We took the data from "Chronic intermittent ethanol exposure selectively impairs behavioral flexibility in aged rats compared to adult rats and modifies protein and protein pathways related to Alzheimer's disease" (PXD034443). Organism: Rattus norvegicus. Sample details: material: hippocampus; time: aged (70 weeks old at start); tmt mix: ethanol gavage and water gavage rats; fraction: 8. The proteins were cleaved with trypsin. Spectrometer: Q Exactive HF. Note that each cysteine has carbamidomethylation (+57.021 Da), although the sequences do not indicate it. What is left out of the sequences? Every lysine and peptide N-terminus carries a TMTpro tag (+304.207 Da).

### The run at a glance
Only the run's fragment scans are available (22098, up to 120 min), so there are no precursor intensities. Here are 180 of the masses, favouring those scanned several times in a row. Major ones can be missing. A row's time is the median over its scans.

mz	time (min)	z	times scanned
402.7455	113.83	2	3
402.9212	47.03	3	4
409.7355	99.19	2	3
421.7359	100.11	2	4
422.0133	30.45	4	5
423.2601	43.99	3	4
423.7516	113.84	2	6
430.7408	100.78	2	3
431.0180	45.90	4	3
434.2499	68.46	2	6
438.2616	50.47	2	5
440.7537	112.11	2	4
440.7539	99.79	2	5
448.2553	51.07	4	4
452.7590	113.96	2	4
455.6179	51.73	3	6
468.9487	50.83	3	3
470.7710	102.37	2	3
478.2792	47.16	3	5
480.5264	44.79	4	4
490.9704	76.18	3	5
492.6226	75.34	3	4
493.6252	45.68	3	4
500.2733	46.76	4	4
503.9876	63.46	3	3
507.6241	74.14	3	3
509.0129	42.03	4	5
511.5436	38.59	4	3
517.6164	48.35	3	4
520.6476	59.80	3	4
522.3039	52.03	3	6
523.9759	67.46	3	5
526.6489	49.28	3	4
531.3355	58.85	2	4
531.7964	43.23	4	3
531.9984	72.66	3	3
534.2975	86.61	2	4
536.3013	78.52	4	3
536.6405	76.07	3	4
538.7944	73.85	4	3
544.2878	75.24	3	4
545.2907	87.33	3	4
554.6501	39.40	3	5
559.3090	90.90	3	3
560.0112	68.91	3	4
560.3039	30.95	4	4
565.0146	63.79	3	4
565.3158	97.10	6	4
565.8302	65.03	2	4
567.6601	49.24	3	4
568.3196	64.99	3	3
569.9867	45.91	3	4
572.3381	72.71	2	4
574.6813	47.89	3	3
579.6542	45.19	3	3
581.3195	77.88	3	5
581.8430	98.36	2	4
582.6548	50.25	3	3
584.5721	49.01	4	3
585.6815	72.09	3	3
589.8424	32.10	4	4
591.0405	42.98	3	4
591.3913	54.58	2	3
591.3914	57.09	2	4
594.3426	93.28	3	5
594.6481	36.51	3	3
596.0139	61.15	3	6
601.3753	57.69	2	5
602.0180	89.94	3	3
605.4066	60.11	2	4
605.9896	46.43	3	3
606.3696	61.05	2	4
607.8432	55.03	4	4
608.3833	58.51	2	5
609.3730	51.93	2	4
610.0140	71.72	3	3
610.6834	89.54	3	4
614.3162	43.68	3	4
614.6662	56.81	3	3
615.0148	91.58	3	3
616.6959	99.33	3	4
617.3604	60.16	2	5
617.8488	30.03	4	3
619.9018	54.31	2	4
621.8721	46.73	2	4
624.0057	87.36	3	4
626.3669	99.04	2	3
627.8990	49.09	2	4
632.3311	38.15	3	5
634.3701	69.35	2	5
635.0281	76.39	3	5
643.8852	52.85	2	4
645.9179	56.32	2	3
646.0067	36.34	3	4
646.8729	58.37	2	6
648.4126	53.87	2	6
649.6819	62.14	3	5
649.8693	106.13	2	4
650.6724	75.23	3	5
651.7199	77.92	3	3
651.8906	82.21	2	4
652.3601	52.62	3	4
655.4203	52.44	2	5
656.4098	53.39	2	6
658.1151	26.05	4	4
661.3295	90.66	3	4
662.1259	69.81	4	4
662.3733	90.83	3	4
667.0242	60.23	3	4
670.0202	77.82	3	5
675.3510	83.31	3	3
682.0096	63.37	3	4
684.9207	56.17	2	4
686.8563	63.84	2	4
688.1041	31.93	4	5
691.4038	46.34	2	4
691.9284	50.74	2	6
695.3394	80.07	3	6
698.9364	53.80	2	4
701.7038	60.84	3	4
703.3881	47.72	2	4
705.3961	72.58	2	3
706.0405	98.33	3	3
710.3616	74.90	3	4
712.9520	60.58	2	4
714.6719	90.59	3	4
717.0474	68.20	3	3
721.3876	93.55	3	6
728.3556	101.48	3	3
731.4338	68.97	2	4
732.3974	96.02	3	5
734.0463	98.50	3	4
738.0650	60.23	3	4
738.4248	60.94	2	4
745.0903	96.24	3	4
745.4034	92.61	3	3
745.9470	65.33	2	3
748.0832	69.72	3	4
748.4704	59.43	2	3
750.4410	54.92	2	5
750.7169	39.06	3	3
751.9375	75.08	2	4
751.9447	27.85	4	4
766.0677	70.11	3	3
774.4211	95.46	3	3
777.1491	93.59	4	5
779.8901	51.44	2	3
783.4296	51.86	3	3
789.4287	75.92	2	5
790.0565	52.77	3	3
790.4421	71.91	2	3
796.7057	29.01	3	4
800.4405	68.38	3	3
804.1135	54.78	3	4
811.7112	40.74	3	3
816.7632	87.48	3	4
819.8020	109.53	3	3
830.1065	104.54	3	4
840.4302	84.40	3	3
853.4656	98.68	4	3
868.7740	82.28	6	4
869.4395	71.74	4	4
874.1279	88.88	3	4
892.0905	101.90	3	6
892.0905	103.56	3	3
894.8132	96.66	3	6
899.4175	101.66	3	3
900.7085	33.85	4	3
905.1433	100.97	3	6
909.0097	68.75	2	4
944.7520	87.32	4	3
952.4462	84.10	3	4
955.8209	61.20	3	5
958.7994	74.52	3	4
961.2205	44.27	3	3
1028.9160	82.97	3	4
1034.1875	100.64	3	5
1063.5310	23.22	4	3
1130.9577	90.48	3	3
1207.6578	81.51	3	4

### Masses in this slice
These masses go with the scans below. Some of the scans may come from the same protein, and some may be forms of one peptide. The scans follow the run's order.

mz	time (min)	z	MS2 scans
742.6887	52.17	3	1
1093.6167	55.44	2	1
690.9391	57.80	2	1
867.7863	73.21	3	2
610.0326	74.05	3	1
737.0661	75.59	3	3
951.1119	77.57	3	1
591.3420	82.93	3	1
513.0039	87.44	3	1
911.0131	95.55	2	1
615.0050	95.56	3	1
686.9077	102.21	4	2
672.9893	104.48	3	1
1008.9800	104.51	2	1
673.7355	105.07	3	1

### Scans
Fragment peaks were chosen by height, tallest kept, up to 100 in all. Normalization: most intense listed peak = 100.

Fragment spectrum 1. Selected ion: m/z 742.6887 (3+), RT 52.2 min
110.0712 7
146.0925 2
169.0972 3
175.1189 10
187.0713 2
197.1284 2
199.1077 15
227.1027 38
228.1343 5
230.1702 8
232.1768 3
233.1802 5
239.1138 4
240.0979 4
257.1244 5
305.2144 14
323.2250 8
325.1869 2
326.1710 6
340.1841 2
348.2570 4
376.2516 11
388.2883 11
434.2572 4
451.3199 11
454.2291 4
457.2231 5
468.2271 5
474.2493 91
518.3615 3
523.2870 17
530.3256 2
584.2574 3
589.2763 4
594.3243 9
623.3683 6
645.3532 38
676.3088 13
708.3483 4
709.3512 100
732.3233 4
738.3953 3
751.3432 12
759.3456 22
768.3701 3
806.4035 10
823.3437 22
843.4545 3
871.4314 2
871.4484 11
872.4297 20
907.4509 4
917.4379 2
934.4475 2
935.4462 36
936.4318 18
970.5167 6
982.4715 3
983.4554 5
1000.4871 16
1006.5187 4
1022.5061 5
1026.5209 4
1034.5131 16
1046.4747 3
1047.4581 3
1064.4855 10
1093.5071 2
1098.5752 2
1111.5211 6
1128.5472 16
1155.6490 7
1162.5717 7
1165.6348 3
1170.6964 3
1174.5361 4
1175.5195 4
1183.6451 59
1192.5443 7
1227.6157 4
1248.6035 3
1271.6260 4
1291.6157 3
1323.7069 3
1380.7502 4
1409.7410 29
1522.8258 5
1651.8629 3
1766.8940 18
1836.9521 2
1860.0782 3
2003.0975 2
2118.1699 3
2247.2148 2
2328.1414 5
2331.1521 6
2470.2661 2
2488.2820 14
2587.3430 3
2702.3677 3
Top hit: AM(ox)ADPEVQQIM(ox)SDPAMR (99%)
From: Stress-induced-phosphoprotein 1 (Stip1, O35814)
Ions assigned: int(PA) = 169.0972; y1+ = 175.1189; int(AD) = 187.0713; int(PE-CO) = 199.1077; int(PE) = 227.1027; int(VQ) = 228.1343; int(QQ) = 257.1244; cleaved tag = 305.2144; int(PEV) = 326.1710; a1+ = 348.2570; b1+ = 376.2516; int(PEVQ) = 454.2291; y4-NH3+ = 457.2231; y4+ = 474.2493; b2+ = 523.2870; b3-CH4SO+ = 530.3256; y5+ = 589.2763; b3+ = 594.3243; b4-CH4SO+ = 645.3532; y6+ = 676.3088; b4+ = 709.3512; y7-CH4SO+ = 759.3456; b5+ = 806.4035; y7+ = 823.3437; b6-CH4SO+ = 871.4484; y8-CH4SO+ = 872.4297; a6+ = 907.4509; b6-H2O+ = 917.4379; b6+ = 935.4462; y8+ = 936.4318; b7-CH4SO+ = 970.5167; y9-CH4SO+ = 1000.4871; a7+ = 1006.5187; b7+ = 1034.5131; y9-H2O+ = 1046.4747; y9-NH3+ = 1047.4581; y9+ = 1064.4855; b8-CH4SO+ = 1098.5752; y10-CH4SO+ = 1128.5472; b8+ = 1162.5717; y10-H2O+ = 1174.5361; y10-NH3+ = 1175.5195; y10+ = 1192.5443; y11-CH4SO+ = 1227.6157; y11+ = 1291.6157

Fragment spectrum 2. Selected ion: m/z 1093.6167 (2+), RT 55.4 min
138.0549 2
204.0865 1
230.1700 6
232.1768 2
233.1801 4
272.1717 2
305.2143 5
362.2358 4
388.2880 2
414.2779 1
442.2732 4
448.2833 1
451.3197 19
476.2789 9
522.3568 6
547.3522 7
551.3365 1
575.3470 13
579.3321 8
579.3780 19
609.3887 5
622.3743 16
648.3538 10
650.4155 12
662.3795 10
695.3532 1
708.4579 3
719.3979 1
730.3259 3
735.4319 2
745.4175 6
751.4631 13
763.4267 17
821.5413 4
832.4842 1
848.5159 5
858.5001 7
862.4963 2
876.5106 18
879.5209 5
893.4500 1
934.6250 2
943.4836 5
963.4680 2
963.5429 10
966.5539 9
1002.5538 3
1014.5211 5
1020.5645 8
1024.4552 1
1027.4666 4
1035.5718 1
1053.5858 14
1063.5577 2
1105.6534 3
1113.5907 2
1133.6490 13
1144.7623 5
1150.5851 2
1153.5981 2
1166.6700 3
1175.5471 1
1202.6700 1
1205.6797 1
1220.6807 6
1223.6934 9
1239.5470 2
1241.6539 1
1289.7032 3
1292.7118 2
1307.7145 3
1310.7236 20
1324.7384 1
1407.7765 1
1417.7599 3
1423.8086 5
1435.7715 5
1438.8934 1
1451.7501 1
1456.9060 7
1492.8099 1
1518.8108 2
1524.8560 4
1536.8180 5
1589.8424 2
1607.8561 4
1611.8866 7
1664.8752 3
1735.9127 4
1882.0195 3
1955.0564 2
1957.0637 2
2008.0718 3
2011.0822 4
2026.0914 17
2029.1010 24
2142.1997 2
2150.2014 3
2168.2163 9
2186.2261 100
Top hit: GNVSTISGLSSQTAGAK (99%)
From: Neurobeachin (Nbea, A0A8I6AP41)
Ions assigned: cleaved tag = 305.2143; b1+ = 362.2358; a2+ = 448.2833; y1+ = 451.3197; b2+ = 476.2789; y2+ = 522.3568; a3+ = 547.3522; b3+ = 575.3470; y3+ = 579.3780; y4+ = 650.4155; b4+ = 662.3795; a5+ = 735.4319; b5-H2O+ = 745.4175; y5+ = 751.4631; b5+ = 763.4267; a6+ = 848.5159; b6-H2O+ = 858.5001; y6-NH3+ = 862.4963; b6+ = 876.5106; y6+ = 879.5209; b7+ = 963.5429; y7+ = 966.5539; b8-H2O+ = 1002.5538; b8+ = 1020.5645; y8-H2O+ = 1035.5718; y8+ = 1053.5858; a9+ = 1105.6534; b9+ = 1133.6490; y9+ = 1166.6700; b10-H2O+ = 1202.6700; y10-H2O+ = 1205.6797; b10+ = 1220.6807; y10+ = 1223.6934; b11-H2O+ = 1289.7032; y11-H2O+ = 1292.7118; b11+ = 1307.7145; y11+ = 1310.7236; a12+ = 1407.7765; b12-H2O+ = 1417.7599; y12+ = 1423.8086; b12+ = 1435.7715; b13-H2O+ = 1518.8108; y13+ = 1524.8560; b13+ = 1536.8180; b14-H2O+ = 1589.8424; b14+ = 1607.8561; y14+ = 1611.8866; b15+ = 1664.8752; b16+ = 1735.9127; parent+ = 2186.2261
Probable co-eluting peptide: TSSDM(ox)ANPDPDGSQNSLQVAPTVTSGEPR, 3+, precursor 1093.52. Ions: y2+ = 272.1717; b4+ = 695.3532; y9+ = 943.4836; y10+ = 1014.5211; b7+ = 1027.4666; y11+ = 1113.5907; b9+ = 1239.5470; y12+ = 1241.6539

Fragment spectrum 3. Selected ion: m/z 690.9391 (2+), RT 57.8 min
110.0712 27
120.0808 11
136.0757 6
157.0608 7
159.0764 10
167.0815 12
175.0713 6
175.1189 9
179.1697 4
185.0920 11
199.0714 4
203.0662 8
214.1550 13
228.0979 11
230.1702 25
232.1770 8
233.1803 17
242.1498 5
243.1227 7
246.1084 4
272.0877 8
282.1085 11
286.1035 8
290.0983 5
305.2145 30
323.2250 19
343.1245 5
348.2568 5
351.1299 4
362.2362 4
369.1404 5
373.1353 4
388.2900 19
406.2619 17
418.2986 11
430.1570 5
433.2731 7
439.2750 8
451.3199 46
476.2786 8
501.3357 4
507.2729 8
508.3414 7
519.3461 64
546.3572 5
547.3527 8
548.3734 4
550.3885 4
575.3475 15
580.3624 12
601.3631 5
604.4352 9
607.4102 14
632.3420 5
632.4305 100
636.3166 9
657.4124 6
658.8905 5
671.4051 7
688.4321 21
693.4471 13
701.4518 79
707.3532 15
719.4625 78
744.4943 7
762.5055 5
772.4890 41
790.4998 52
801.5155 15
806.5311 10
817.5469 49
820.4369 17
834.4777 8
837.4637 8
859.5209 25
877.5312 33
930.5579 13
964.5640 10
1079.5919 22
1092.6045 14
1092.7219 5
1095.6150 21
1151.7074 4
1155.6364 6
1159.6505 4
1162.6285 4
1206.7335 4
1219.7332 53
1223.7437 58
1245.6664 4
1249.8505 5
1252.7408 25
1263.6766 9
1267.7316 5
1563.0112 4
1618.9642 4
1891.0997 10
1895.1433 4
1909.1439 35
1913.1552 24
Top hit: GNVLLEK (90%)
From: Maestro heat-like repeat family member 1 (Mroh1, A0A0G2JV05)
Ions assigned: cleaved tag = 305.2145; b1+ = 362.2362; y1+ = 451.3199; b2+ = 476.2786; a3+ = 547.3527; b3+ = 575.3475; y2+ = 580.3624; b4-NH3+ = 671.4051; b4+ = 688.4321; y3+ = 693.4471; b5+ = 801.5155; y4+ = 806.5311; b6+ = 930.5579

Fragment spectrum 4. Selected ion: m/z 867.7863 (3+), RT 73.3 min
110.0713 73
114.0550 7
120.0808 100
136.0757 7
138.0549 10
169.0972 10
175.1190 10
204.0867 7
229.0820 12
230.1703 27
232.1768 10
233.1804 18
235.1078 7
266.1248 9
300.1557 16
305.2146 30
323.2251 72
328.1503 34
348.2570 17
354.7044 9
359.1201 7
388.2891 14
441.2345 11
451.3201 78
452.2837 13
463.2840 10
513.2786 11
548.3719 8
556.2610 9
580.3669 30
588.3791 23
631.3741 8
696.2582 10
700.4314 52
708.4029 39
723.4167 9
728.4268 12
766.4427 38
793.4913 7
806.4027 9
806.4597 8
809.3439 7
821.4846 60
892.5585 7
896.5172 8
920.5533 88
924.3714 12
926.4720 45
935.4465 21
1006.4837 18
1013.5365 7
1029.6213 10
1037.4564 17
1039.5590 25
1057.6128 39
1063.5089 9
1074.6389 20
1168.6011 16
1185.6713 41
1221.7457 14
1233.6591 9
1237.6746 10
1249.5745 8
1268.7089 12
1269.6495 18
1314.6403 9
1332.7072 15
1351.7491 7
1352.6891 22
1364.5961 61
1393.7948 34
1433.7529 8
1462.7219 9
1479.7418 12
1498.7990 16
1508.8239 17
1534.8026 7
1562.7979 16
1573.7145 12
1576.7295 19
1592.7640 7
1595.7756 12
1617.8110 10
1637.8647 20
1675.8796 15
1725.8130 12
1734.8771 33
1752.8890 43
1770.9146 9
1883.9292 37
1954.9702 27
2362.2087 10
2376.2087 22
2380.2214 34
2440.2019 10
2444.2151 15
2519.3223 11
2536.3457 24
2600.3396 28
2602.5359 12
Top hit: FQQLVHQM(ox)TELCWEK (99%)
From: Mitochondrial import inner membrane translocase subunit Tim8 A (Timm8a, Q9WVA1)
Ions assigned: imm(H) = 110.0713; imm(F) = 120.0808; cleaved tag = 305.2146; y1+ = 451.3201; b1+ = 452.2837; y2+ = 580.3669; b3+ = 708.4029; y3+ = 766.4427; a4+ = 793.4913; b4+ = 821.4846; a5+ = 892.5585; b5+ = 920.5533; y4+ = 926.4720; a6+ = 1029.6213; y5+ = 1039.5590; b6+ = 1057.6128; y6+ = 1168.6011; b7+ = 1185.6713; b8-CH4SO+ = 1268.7089; y7+ = 1269.6495; b8+ = 1332.7072; y8-CH4SO+ = 1352.6891; b9+ = 1433.7529; b10-CH4SO+ = 1498.7990; a10+ = 1534.8026; b10+ = 1562.7979; y10-CH4SO+ = 1617.8110; b11+ = 1675.8796

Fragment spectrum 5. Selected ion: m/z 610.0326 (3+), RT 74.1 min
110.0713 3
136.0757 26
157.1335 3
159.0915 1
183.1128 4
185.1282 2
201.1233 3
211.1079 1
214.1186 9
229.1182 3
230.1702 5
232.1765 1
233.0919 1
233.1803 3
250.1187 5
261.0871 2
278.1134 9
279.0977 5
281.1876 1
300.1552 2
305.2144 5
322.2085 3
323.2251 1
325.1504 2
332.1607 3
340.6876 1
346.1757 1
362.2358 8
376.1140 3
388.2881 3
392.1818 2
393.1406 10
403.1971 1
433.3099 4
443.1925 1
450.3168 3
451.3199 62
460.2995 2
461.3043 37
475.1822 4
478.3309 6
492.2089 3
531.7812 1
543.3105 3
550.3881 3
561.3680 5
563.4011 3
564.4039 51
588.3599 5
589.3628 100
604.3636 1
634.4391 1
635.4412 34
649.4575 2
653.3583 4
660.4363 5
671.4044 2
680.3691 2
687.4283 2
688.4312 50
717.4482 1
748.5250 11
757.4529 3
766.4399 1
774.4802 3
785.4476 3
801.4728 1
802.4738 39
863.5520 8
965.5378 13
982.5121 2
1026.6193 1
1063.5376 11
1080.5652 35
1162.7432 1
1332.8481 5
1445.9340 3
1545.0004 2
Top hit: GVQVNYDLALK (99%)
From: Protein sel-1 homolog 1 (Sel1l, Q80Z70)
Ions assigned: imm(Y) = 136.0757; int(LA-CO) = 157.1335; int(LA) = 185.1282; int(DL-CO) = 201.1233; int(VN) = 214.1186; int(DL) = 229.1182; int(NY-CO) = 250.1187; int(NY) = 278.1134; int(YD) = 279.0977; int(DLA) = 300.1552; cleaved tag = 305.2144; b1+ = 362.2358; int(YDL) = 392.1818; int(NYD) = 393.1406; a2+ = 433.3099; y1+ = 451.3199; b2+ = 461.3043; int(VNYD) = 492.2089; a3+ = 561.3680; y2+ = 564.4039; b3+ = 589.3628; y3+ = 635.4412; a4+ = 660.4363; b4-NH3+ = 671.4044; b4+ = 688.4312; y4+ = 748.5250; a5+ = 774.4802; b5-NH3+ = 785.4476; b5+ = 802.4738; y5+ = 863.5520; b6+ = 965.5378; y6+ = 1026.6193; b7-NH3+ = 1063.5376; b7+ = 1080.5652

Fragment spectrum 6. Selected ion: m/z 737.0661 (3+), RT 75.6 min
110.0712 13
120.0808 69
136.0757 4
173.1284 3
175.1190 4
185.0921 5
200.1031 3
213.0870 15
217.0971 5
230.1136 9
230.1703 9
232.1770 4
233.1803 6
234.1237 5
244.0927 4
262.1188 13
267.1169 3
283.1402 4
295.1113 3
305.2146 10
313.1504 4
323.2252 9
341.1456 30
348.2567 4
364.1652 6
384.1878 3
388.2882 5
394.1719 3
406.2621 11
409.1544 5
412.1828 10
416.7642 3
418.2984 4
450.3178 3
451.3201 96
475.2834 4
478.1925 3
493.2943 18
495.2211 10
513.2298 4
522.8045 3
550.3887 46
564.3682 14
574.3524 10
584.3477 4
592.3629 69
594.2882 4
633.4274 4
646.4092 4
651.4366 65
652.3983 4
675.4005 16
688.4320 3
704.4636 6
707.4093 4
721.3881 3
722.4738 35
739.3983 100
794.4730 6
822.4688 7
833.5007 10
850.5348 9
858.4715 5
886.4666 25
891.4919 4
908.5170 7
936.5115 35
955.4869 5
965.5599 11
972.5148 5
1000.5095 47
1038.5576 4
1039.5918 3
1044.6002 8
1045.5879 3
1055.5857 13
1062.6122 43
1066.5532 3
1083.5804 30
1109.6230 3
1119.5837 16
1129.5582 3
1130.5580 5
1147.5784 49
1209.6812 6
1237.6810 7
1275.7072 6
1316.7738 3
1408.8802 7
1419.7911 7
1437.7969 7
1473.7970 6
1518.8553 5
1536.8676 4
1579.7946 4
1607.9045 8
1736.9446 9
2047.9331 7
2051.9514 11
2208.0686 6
Top hit: TSVM(ox)FNFPDQATVK (99%)
From: Neurobeachin (Nbea, A0A8I6AP41)
Ions assigned: imm(F) = 120.0808; int(PD-CO) = 185.0921; int(QA) = 200.1031; int(PD) = 213.0870; int(FN-CO) = 234.1237; int(DQ) = 244.0927; int(FN) = 262.1188; int(M(ox)F-CO) = 267.1169; int(M(ox)F) = 295.1113; cleaved tag = 305.2146; int(PDQ) = 341.1456; b1+ = 406.2621; int(M(ox)FN) = 409.1544; int(PDQA) = 412.1828; y5-H2O++ = 416.7642; y1+ = 451.3201; b2-H2O+ = 475.2834; b2+ = 493.2943; int(PDQAT) = 513.2298; y7-H2O++ = 522.8045; y2+ = 550.3887; a3+ = 564.3682; b3-H2O+ = 574.3524; b3+ = 592.3629; y3-H2O+ = 633.4274; y3+ = 651.4366; b4-CH4SO+ = 675.4005; y4-H2O+ = 704.4636; b4-H2O+ = 721.3881; y4+ = 722.4738; b4+ = 739.3983; b5-CH4SO+ = 822.4688; y5-NH3+ = 833.5007; y5+ = 850.5348; a5+ = 858.4715; b5+ = 886.4666; b6-CH4SO+ = 936.5115; y6+ = 965.5599; a6+ = 972.5148; b6+ = 1000.5095; y7-H2O+ = 1044.6002; y7-NH3+ = 1045.5879; y7+ = 1062.6122; b7-CH4SO+ = 1083.5804; a7+ = 1119.5837; b7-H2O+ = 1129.5582; b7-NH3+ = 1130.5580; b7+ = 1147.5784; y8+ = 1209.6812

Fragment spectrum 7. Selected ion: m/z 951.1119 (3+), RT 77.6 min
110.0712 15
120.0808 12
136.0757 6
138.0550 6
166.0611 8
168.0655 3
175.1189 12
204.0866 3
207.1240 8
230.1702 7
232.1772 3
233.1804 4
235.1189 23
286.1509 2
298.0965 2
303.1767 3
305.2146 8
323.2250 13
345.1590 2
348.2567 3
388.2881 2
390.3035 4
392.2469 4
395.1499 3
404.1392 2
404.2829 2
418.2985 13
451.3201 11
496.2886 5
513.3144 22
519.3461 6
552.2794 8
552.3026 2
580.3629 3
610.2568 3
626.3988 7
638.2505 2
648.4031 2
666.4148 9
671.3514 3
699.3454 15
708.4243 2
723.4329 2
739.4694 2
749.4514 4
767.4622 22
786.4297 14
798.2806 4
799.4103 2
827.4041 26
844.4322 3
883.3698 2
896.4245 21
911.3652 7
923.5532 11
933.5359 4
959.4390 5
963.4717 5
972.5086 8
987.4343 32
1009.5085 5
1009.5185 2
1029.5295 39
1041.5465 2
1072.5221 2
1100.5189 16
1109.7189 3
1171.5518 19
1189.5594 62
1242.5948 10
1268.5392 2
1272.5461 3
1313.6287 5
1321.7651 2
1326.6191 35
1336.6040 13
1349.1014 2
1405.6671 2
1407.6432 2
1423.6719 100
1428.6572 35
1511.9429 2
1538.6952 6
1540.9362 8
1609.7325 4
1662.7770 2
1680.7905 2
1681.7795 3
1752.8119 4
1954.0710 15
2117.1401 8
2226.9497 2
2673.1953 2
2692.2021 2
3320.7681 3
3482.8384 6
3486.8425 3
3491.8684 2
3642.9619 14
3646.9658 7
Top hit: SCFQCLAAADPHCGWCLPLQR (99%)
From: Plexin C1 (Plxnc1, A0A8I5ZKT8)
Ions assigned: imm(H) = 110.0712; imm(F) = 120.0808; y1+ = 175.1189; int(PH-CO) = 207.1240; int(PH) = 235.1189; y2-NH3+ = 286.1509; int(HC) = 298.0965; y2+ = 303.1767; cleaved tag = 305.2146; int(CLA) = 345.1590; b1+ = 392.2469; int(PHC) = 395.1499; int(CGW) = 404.1392; y4-NH3+ = 496.2886; y4+ = 513.3144; b2+ = 552.2794; y5+ = 626.3988; int(PHCGW) = 638.2505; a3+ = 671.3514; b3+ = 699.3454; y6+ = 786.4297; int(PHCGWC) = 798.2806; a4+ = 799.4103; b4+ = 827.4041; a5+ = 959.4390; y7+ = 972.5086; b5+ = 987.4343; y8+ = 1029.5295; a6+ = 1072.5221; b6+ = 1100.5189; b7+ = 1171.5518; y9+ = 1189.5594; b8+ = 1242.5948; b9+ = 1313.6287; y10+ = 1326.6191; y11+ = 1423.6719; b10+ = 1428.6572; y12+ = 1538.6952; y13+ = 1609.7325; b12+ = 1662.7770

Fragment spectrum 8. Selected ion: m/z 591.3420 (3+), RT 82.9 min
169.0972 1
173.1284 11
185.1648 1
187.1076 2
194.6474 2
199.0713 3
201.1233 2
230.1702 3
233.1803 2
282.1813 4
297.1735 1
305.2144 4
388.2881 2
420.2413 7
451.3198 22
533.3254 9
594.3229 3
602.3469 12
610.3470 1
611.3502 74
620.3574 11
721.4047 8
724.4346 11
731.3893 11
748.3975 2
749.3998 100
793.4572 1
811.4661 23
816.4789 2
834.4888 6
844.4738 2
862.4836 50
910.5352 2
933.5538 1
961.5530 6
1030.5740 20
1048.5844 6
Top hit: DLSELVSICK (99%)
From: Phosphoinositide phospholipase C (Plcl2, F1M324)
Ions assigned: int(VS-H2O) = 169.0972; int(LS-CO) = 173.1284; int(VS) = 187.1076; int(LS) = 201.1233; cleaved tag = 305.2144; b1+ = 420.2413; y1+ = 451.3198; b2+ = 533.3254; y2-NH3+ = 594.3229; b3-H2O+ = 602.3469; y2+ = 611.3502; b3+ = 620.3574; a4+ = 721.4047; y3+ = 724.4346; b4-H2O+ = 731.3893; b4+ = 749.3998; y4-H2O+ = 793.4572; y4+ = 811.4661; a5+ = 834.4888; b5-H2O+ = 844.4738; b5+ = 862.4836; y5+ = 910.5352; a6+ = 933.5538; b6+ = 961.5530; b7-H2O+ = 1030.5740; b7+ = 1048.5844

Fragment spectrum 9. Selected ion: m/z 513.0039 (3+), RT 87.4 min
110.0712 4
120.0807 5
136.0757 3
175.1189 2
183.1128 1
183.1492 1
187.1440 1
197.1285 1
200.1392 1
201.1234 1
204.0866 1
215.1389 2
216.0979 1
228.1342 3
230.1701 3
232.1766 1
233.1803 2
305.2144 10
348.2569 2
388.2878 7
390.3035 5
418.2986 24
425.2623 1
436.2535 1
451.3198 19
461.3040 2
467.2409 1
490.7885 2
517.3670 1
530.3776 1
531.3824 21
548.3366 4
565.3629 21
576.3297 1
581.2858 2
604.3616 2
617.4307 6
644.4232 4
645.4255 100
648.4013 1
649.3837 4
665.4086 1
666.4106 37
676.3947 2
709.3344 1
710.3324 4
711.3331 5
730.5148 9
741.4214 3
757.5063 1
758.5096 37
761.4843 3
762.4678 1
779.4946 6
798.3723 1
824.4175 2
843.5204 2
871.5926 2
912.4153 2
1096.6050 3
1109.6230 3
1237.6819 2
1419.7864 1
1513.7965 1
Top hit: ILNILTNK (99%)
From: Neurobeachin (Nbea, A0A8I6AP41)
Ions assigned: int(LT-CO) = 187.1440; int(LT-H2O) = 197.1285; int(LN-CO) = 200.1392; int(LT) = 215.1389; int(TN) = 216.0979; int(LN) = 228.1342; cleaved tag = 305.2144; a1+ = 390.3035; b1+ = 418.2986; y1+ = 451.3198; b2+ = 531.3824; y2-NH3+ = 548.3366; y2+ = 565.3629; a3+ = 617.4307; b3+ = 645.4255; y3-H2O+ = 648.4013; y3-NH3+ = 649.3837; y3+ = 666.4106; a4+ = 730.5148; b4+ = 758.5096; y4-H2O+ = 761.4843; y4-NH3+ = 762.4678; y4+ = 779.4946; b5+ = 871.5926

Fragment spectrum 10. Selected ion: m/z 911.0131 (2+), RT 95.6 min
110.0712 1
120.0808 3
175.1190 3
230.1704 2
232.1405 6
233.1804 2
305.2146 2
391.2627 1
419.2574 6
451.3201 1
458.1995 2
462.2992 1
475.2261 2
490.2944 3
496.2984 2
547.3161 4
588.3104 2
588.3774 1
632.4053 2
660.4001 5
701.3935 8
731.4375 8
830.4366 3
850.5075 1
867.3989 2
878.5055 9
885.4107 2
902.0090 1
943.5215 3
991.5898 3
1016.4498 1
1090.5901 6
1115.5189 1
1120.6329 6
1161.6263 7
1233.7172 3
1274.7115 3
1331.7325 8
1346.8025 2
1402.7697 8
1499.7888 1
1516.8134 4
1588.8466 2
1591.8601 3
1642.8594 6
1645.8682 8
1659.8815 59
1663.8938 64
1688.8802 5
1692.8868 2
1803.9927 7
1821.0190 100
Top hit: NAGLAFIELINEGR (99%)
From: Neurobeachin (Nbea, A0A8I6AP41)
Ions assigned: imm(F) = 120.0808; y1+ = 175.1190; y2+ = 232.1405; cleaved tag = 305.2146; a1+ = 391.2627; b1+ = 419.2574; y4-NH3+ = 458.1995; a2+ = 462.2992; y4+ = 475.2261; b2+ = 490.2944; b3+ = 547.3161; y5+ = 588.3104; a4+ = 632.4053; b4+ = 660.4001; y6+ = 701.3935; b5+ = 731.4375; y7+ = 830.4366; a6+ = 850.5075; b6+ = 878.5055; parent-H2O++ = 902.0090; y8+ = 943.5215; b7+ = 991.5898; y9+ = 1090.5901; b8+ = 1120.6329; y10+ = 1161.6263; b9+ = 1233.7172; y11+ = 1274.7115; y12+ = 1331.7325; b10+ = 1346.8025; y13+ = 1402.7697; parent+ = 1821.0190

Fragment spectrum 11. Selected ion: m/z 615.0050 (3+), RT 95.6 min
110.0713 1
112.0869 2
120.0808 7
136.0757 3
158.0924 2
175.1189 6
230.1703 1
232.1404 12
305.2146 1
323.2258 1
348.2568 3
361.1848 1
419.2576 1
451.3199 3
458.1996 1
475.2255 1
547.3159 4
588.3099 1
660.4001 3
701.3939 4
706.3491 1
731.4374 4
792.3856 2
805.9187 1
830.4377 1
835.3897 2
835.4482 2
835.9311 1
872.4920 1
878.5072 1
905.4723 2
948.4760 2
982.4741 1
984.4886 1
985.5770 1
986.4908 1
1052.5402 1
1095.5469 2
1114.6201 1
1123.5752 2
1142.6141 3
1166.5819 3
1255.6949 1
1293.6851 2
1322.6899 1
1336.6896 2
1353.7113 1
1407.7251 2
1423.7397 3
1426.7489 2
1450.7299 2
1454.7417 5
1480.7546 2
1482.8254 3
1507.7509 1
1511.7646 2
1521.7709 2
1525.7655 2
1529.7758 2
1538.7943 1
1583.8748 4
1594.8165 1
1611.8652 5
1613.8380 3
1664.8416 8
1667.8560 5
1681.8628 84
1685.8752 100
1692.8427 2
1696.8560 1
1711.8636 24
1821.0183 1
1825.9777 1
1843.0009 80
Relative to scan 10, this peptide measures about 21.98 Da heavier. Recurring here: scan 10's b4+, b5+, b6+, y1+, y2+, y4+, y5+ and y6+. Shifted by that mass: that scan's b8+ to 1142.6141, b9+ to 1255.6949, y12+ to 1353.7113.
Top hit: NAGLAFIELINEGR with a sodium ion in place of a proton (+21.982 Da); the site is not settled (90%)
From: Neurobeachin (Nbea, A0A8I6AP41)
Ions assigned: imm(R-NH3) = 112.0869; imm(F) = 120.0808; y1-NH3+ = 158.0924; y1+ = 175.1189; y2+ = 232.1404; cleaved tag = 305.2146; y3+ = 361.1848; b1+ = 419.2576; y4-NH3+ = 458.1996; y4+ = 475.2255; b3+ = 547.3159; y5+ = 588.3099; b4+ = 660.4001; y6+ = 701.3939; b5+ = 731.4374; y7-NH3+ = 835.3897; b6+ = 878.5072; y8-NH3+ = 948.4760; y9-NH3+ = 1095.5469; a8+ = 1114.6201; b8+ = 1142.6141; y10-NH3+ = 1166.5819; b9+ = 1255.6949; y12-NH3+ = 1336.6896; y12+ = 1353.7113; y13-NH3+ = 1407.7251; b11+ = 1482.8254; a12+ = 1583.8748; b12+ = 1611.8652; parent+ = 1843.0009

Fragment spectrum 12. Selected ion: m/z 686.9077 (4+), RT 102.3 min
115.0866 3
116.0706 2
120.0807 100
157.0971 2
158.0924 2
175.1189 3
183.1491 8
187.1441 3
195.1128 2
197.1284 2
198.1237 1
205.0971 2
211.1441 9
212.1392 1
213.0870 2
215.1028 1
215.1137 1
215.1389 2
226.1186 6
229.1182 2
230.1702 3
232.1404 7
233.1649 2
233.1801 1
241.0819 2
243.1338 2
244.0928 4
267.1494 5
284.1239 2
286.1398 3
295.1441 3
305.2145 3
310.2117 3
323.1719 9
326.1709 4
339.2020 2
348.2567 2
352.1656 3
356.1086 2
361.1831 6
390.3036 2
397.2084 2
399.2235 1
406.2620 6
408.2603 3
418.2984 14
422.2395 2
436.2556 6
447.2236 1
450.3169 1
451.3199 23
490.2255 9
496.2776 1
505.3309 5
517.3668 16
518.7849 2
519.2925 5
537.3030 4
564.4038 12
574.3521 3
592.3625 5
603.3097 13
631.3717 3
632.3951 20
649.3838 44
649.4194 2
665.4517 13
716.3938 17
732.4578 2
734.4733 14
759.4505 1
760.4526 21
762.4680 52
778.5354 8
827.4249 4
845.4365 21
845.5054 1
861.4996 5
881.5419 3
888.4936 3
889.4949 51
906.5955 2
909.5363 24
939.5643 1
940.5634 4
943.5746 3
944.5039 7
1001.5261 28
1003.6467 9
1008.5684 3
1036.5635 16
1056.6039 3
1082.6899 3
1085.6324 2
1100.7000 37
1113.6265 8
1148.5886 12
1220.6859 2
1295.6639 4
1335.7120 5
Top hit: LVDQEFLADPLVPPQLTIK (99%)
From: NADH-ubiquinone oxidoreductase 75 kDa subunit, mitochondrial (Ndufs1, Q66HF1)
Ions assigned: imm(F) = 120.0807; int(PL-CO) = 183.1491; int(LT-CO) = 187.1441; int(PP) = 195.1128; int(VP) = 197.1284; int(PQ-CO) = 198.1237; int(PL) = 211.1441; int(DP) = 213.0870; int(VD) = 215.1028; int(LT) = 215.1389; int(PQ) = 226.1186; int(DQ) = 244.0928; int(ADP) = 284.1239; cleaved tag = 305.2145; int(PLV) = 310.2117; int(PPQ) = 323.1719; int(DPL) = 326.1709; int(PQL) = 339.2020; a1+ = 390.3036; int(LADP) = 397.2084; b1+ = 418.2984; int(VPPQ) = 422.2395; int(PPQL) = 436.2556; int(FLAD) = 447.2236; y1+ = 451.3199; b2+ = 517.3668; int(PPQLT) = 537.3030; y2+ = 564.4038; b3+ = 632.3951; y3+ = 665.4517; a4+ = 732.4578; b4+ = 760.4526; y4+ = 778.5354; a5+ = 861.4996; b5+ = 889.4949; y5+ = 906.5955; y6+ = 1003.6467; a6+ = 1008.5684; b6+ = 1036.5635; y7-H2O+ = 1082.6899; y7+ = 1100.7000; b8+ = 1220.6859; b9+ = 1335.7120

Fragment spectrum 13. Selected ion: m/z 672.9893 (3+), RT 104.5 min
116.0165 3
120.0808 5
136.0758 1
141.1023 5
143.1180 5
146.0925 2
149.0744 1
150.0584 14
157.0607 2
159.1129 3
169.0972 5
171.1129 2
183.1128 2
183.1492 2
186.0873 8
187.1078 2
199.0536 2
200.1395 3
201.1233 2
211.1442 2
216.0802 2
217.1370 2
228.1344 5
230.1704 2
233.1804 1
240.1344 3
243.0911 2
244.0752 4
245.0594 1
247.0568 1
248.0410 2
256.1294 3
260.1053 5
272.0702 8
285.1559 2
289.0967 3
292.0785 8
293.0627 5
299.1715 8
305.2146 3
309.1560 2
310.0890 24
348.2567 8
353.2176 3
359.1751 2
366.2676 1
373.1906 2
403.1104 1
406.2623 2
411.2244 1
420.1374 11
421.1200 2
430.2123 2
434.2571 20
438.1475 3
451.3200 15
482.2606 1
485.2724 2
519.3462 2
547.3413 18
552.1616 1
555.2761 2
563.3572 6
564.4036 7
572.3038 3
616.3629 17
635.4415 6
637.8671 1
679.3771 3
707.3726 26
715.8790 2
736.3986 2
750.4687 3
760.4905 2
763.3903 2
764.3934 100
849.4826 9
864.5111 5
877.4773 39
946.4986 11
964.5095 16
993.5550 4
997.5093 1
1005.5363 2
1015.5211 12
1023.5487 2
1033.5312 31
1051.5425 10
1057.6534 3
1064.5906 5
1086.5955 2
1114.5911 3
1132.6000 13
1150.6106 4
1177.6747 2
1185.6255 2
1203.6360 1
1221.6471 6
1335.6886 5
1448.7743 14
Top hit: ELCGLSSVANLMQCM (99%)
From: Phosphoinositide phospholipase C (Plcl2, F1M324)
Ions assigned: int(GL-CO) = 143.1180; y1+ = 150.0584; int(SV-CO) = 159.1129; int(SV-H2O) = 169.0972; int(GL) = 171.1129; int(LS-H2O) = 183.1128; int(AN) = 186.0873; int(SV) = 187.1078; int(NL-CO) = 200.1395; int(LS) = 201.1233; int(NL) = 228.1344; int(MQ) = 260.1053; int(VAN) = 285.1559; int(QC) = 289.0967; y2-H2O+ = 292.0785; int(ANL) = 299.1715; cleaved tag = 305.2146; y2+ = 310.0890; int(NLM) = 359.1751; int(LMQ) = 373.1906; a1+ = 406.2623; y3-H2O+ = 420.1374; y3-NH3+ = 421.1200; int(ANLM) = 430.2123; b1+ = 434.2571; y3+ = 438.1475; a2+ = 519.3462; b2+ = 547.3413; y4-NH3+ = 552.1616; a3+ = 679.3771; b3+ = 707.3726; a4+ = 736.3986; b4+ = 764.3934; a5+ = 849.4826; b5+ = 877.4773; b6-H2O+ = 946.4986; b6+ = 964.5095; a7+ = 1023.5487; b7-H2O+ = 1033.5312; b7+ = 1051.5425; b8-H2O+ = 1132.6000; b8+ = 1150.6106; b9-H2O+ = 1203.6360; b9+ = 1221.6471; b10+ = 1335.6886; b11+ = 1448.7743

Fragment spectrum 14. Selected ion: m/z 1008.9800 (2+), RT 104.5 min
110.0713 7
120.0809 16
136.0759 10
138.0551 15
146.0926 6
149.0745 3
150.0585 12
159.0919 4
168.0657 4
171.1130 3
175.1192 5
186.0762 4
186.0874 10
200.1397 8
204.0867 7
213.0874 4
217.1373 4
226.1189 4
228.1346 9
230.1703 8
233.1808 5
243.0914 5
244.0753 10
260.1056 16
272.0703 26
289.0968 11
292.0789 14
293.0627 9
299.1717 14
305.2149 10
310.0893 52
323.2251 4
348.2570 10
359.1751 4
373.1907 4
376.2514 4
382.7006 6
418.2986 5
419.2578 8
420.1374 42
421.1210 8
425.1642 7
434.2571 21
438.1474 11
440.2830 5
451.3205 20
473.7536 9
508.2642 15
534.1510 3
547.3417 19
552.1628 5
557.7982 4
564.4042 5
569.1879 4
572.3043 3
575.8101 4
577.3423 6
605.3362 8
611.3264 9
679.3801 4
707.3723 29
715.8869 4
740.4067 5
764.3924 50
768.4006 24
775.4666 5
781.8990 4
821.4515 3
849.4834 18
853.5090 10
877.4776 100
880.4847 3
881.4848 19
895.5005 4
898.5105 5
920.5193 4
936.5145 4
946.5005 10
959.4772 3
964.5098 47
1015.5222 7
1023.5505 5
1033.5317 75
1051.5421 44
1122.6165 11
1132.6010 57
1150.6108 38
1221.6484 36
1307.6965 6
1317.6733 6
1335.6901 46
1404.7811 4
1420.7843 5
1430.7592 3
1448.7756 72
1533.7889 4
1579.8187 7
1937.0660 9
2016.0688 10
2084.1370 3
Same neutral mass as scan 13, at another charge and at about the same time. Shared peaks include scan 13's b7+, b8+, b9+, b10+, b11+, y1+, y2+ and y3+.
Top hit: ELCGLSSVANLMQCM (99%)
From: Phosphoinositide phospholipase C (Plcl2, F1M324)
Ions assigned: y1+ = 150.0585; int(GL) = 171.1130; int(AN) = 186.0874; int(NL-CO) = 200.1397; int(NL) = 228.1346; int(MQ) = 260.1056; int(QC) = 289.0968; y2-H2O+ = 292.0789; int(ANL) = 299.1717; cleaved tag = 305.2149; y2+ = 310.0893; int(NLM) = 359.1751; int(LMQ) = 373.1907; y3-H2O+ = 420.1374; y3-NH3+ = 421.1210; b1+ = 434.2571; y3+ = 438.1474; b2+ = 547.3417; y4-NH3+ = 552.1628; y4+ = 569.1879; a3+ = 679.3801; b3+ = 707.3723; b4+ = 764.3924; a5+ = 849.4834; b5+ = 877.4776; a6+ = 936.5145; b6-H2O+ = 946.5005; b6+ = 964.5098; a7+ = 1023.5505; b7-H2O+ = 1033.5317; b7+ = 1051.5421; a8+ = 1122.6165; b8-H2O+ = 1132.6010; b8+ = 1150.6108; b9+ = 1221.6484; a10+ = 1307.6965; b10-H2O+ = 1317.6733; b10+ = 1335.6901; a11+ = 1420.7843; b11-H2O+ = 1430.7592; b11+ = 1448.7756; b12+ = 1579.8187

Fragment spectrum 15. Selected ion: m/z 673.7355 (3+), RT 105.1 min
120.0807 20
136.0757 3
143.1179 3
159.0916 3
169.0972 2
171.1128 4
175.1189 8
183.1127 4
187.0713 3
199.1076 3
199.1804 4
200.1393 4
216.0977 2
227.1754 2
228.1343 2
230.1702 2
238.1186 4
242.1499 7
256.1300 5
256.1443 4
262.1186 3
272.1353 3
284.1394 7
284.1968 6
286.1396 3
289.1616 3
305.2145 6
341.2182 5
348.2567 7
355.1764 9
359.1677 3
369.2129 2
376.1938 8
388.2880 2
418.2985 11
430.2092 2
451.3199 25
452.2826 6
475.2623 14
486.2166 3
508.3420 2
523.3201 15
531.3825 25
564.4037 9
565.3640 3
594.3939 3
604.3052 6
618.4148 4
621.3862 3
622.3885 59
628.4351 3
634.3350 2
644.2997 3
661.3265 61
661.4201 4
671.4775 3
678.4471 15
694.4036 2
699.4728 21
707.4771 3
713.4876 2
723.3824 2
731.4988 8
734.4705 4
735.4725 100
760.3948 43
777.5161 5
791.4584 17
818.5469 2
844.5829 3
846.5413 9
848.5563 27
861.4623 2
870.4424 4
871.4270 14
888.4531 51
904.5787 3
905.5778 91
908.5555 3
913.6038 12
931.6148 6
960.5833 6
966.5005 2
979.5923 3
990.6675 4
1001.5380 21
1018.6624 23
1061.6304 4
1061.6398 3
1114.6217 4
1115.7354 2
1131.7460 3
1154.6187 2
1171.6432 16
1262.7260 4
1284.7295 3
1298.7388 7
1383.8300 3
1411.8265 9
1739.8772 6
Top hit: FAVLIGLIQVGEVSNR (99%)
From: Neurobeachin (Nbea, A0A8I6AP41)
Ions assigned: imm(F) = 120.0807; int(AV-CO) = 143.1179; int(AV) = 171.1128; y1+ = 175.1189; int(GE) = 187.0713; int(LI-CO) = 199.1804; int(QV-CO) = 200.1393; int(LI) = 227.1754; int(QV) = 228.1343; int(IQ) = 242.1499; y2-NH3+ = 272.1353; int(AVL) = 284.1968; int(VGE) = 286.1396; y2+ = 289.1616; cleaved tag = 305.2145; int(IQV) = 341.2182; y3-NH3+ = 359.1677; y3+ = 376.1938; b1+ = 452.2826; y4+ = 475.2623; b2+ = 523.3201; a3+ = 594.3939; y5+ = 604.3052; b3+ = 622.3885; y6-NH3+ = 644.2997; y6+ = 661.3265; a4+ = 707.4771; b4+ = 735.4725; y7+ = 760.3948; b5+ = 848.5563; y8-H2O+ = 870.4424; y8-NH3+ = 871.4270; y8+ = 888.4531; b6+ = 905.5778; a7+ = 990.6675; y9+ = 1001.5380; b7+ = 1018.6624; y10+ = 1114.6217; b8+ = 1131.7460; y11-NH3+ = 1154.6187; y11+ = 1171.6432; y12+ = 1284.7295
Probable co-eluting peptide: LLSLISIALPENK, 3+, precursor 673.76. Ions: y1+ = 451.3199; b2+ = 531.3825; y2+ = 565.3640; b3+ = 618.4148; y3+ = 694.4036; b4+ = 731.4988; y4+ = 791.4584; b5+ = 844.5829; b6+ = 931.6148; b8+ = 1115.7354

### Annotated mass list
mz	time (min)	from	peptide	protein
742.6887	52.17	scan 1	AM(ox)ADPEVQQIM(ox)SDPAMR	Stip1
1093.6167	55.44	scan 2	GNVSTISGLSSQTAGAK	Nbea
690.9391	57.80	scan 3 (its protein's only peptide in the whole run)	GNVLLEK	Mroh1 (rests on one peptide)
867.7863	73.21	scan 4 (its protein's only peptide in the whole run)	FQQLVHQM(ox)TELCWEK	Timm8a (rests on one peptide)
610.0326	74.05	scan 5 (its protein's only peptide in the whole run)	GVQVNYDLALK	Sel1l (rests on one peptide)
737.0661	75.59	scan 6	TSVM(ox)FNFPDQATVK	Nbea
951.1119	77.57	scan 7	SCFQCLAAADPHCGWCLPLQR	Plxnc1
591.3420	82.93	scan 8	DLSELVSICK	Plcl2
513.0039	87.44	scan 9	ILNILTNK	Nbea
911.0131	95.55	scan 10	NAGLAFIELINEGR	Nbea
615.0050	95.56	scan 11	NAGLAFIELINEGR with a sodium ion in place of a proton (+21.982 Da); the site is not settled	Nbea
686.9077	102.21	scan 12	LVDQEFLADPLVPPQLTIK	Ndufs1
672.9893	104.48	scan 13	ELCGLSSVANLMQCM	Plcl2
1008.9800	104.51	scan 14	ELCGLSSVANLMQCM	Plcl2
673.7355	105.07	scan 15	FAVLIGLIQVGEVSNR	Nbea

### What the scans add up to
- Scans 2, 6, 9, 10, 11 and 15: 5 peptides of Neurobeachin (Nbea, A0A8I6AP41). These scans cover residues 66-81, 971-987, 1944-1957, 2032-2039 and 2224-2237 of its 2956 residues.
- Scans 8, 13 and 14: 2 peptides of Phosphoinositide phospholipase C (Plcl2, F1M324). These scans cover residues 618-627 and 947-961 of its 1128 residues.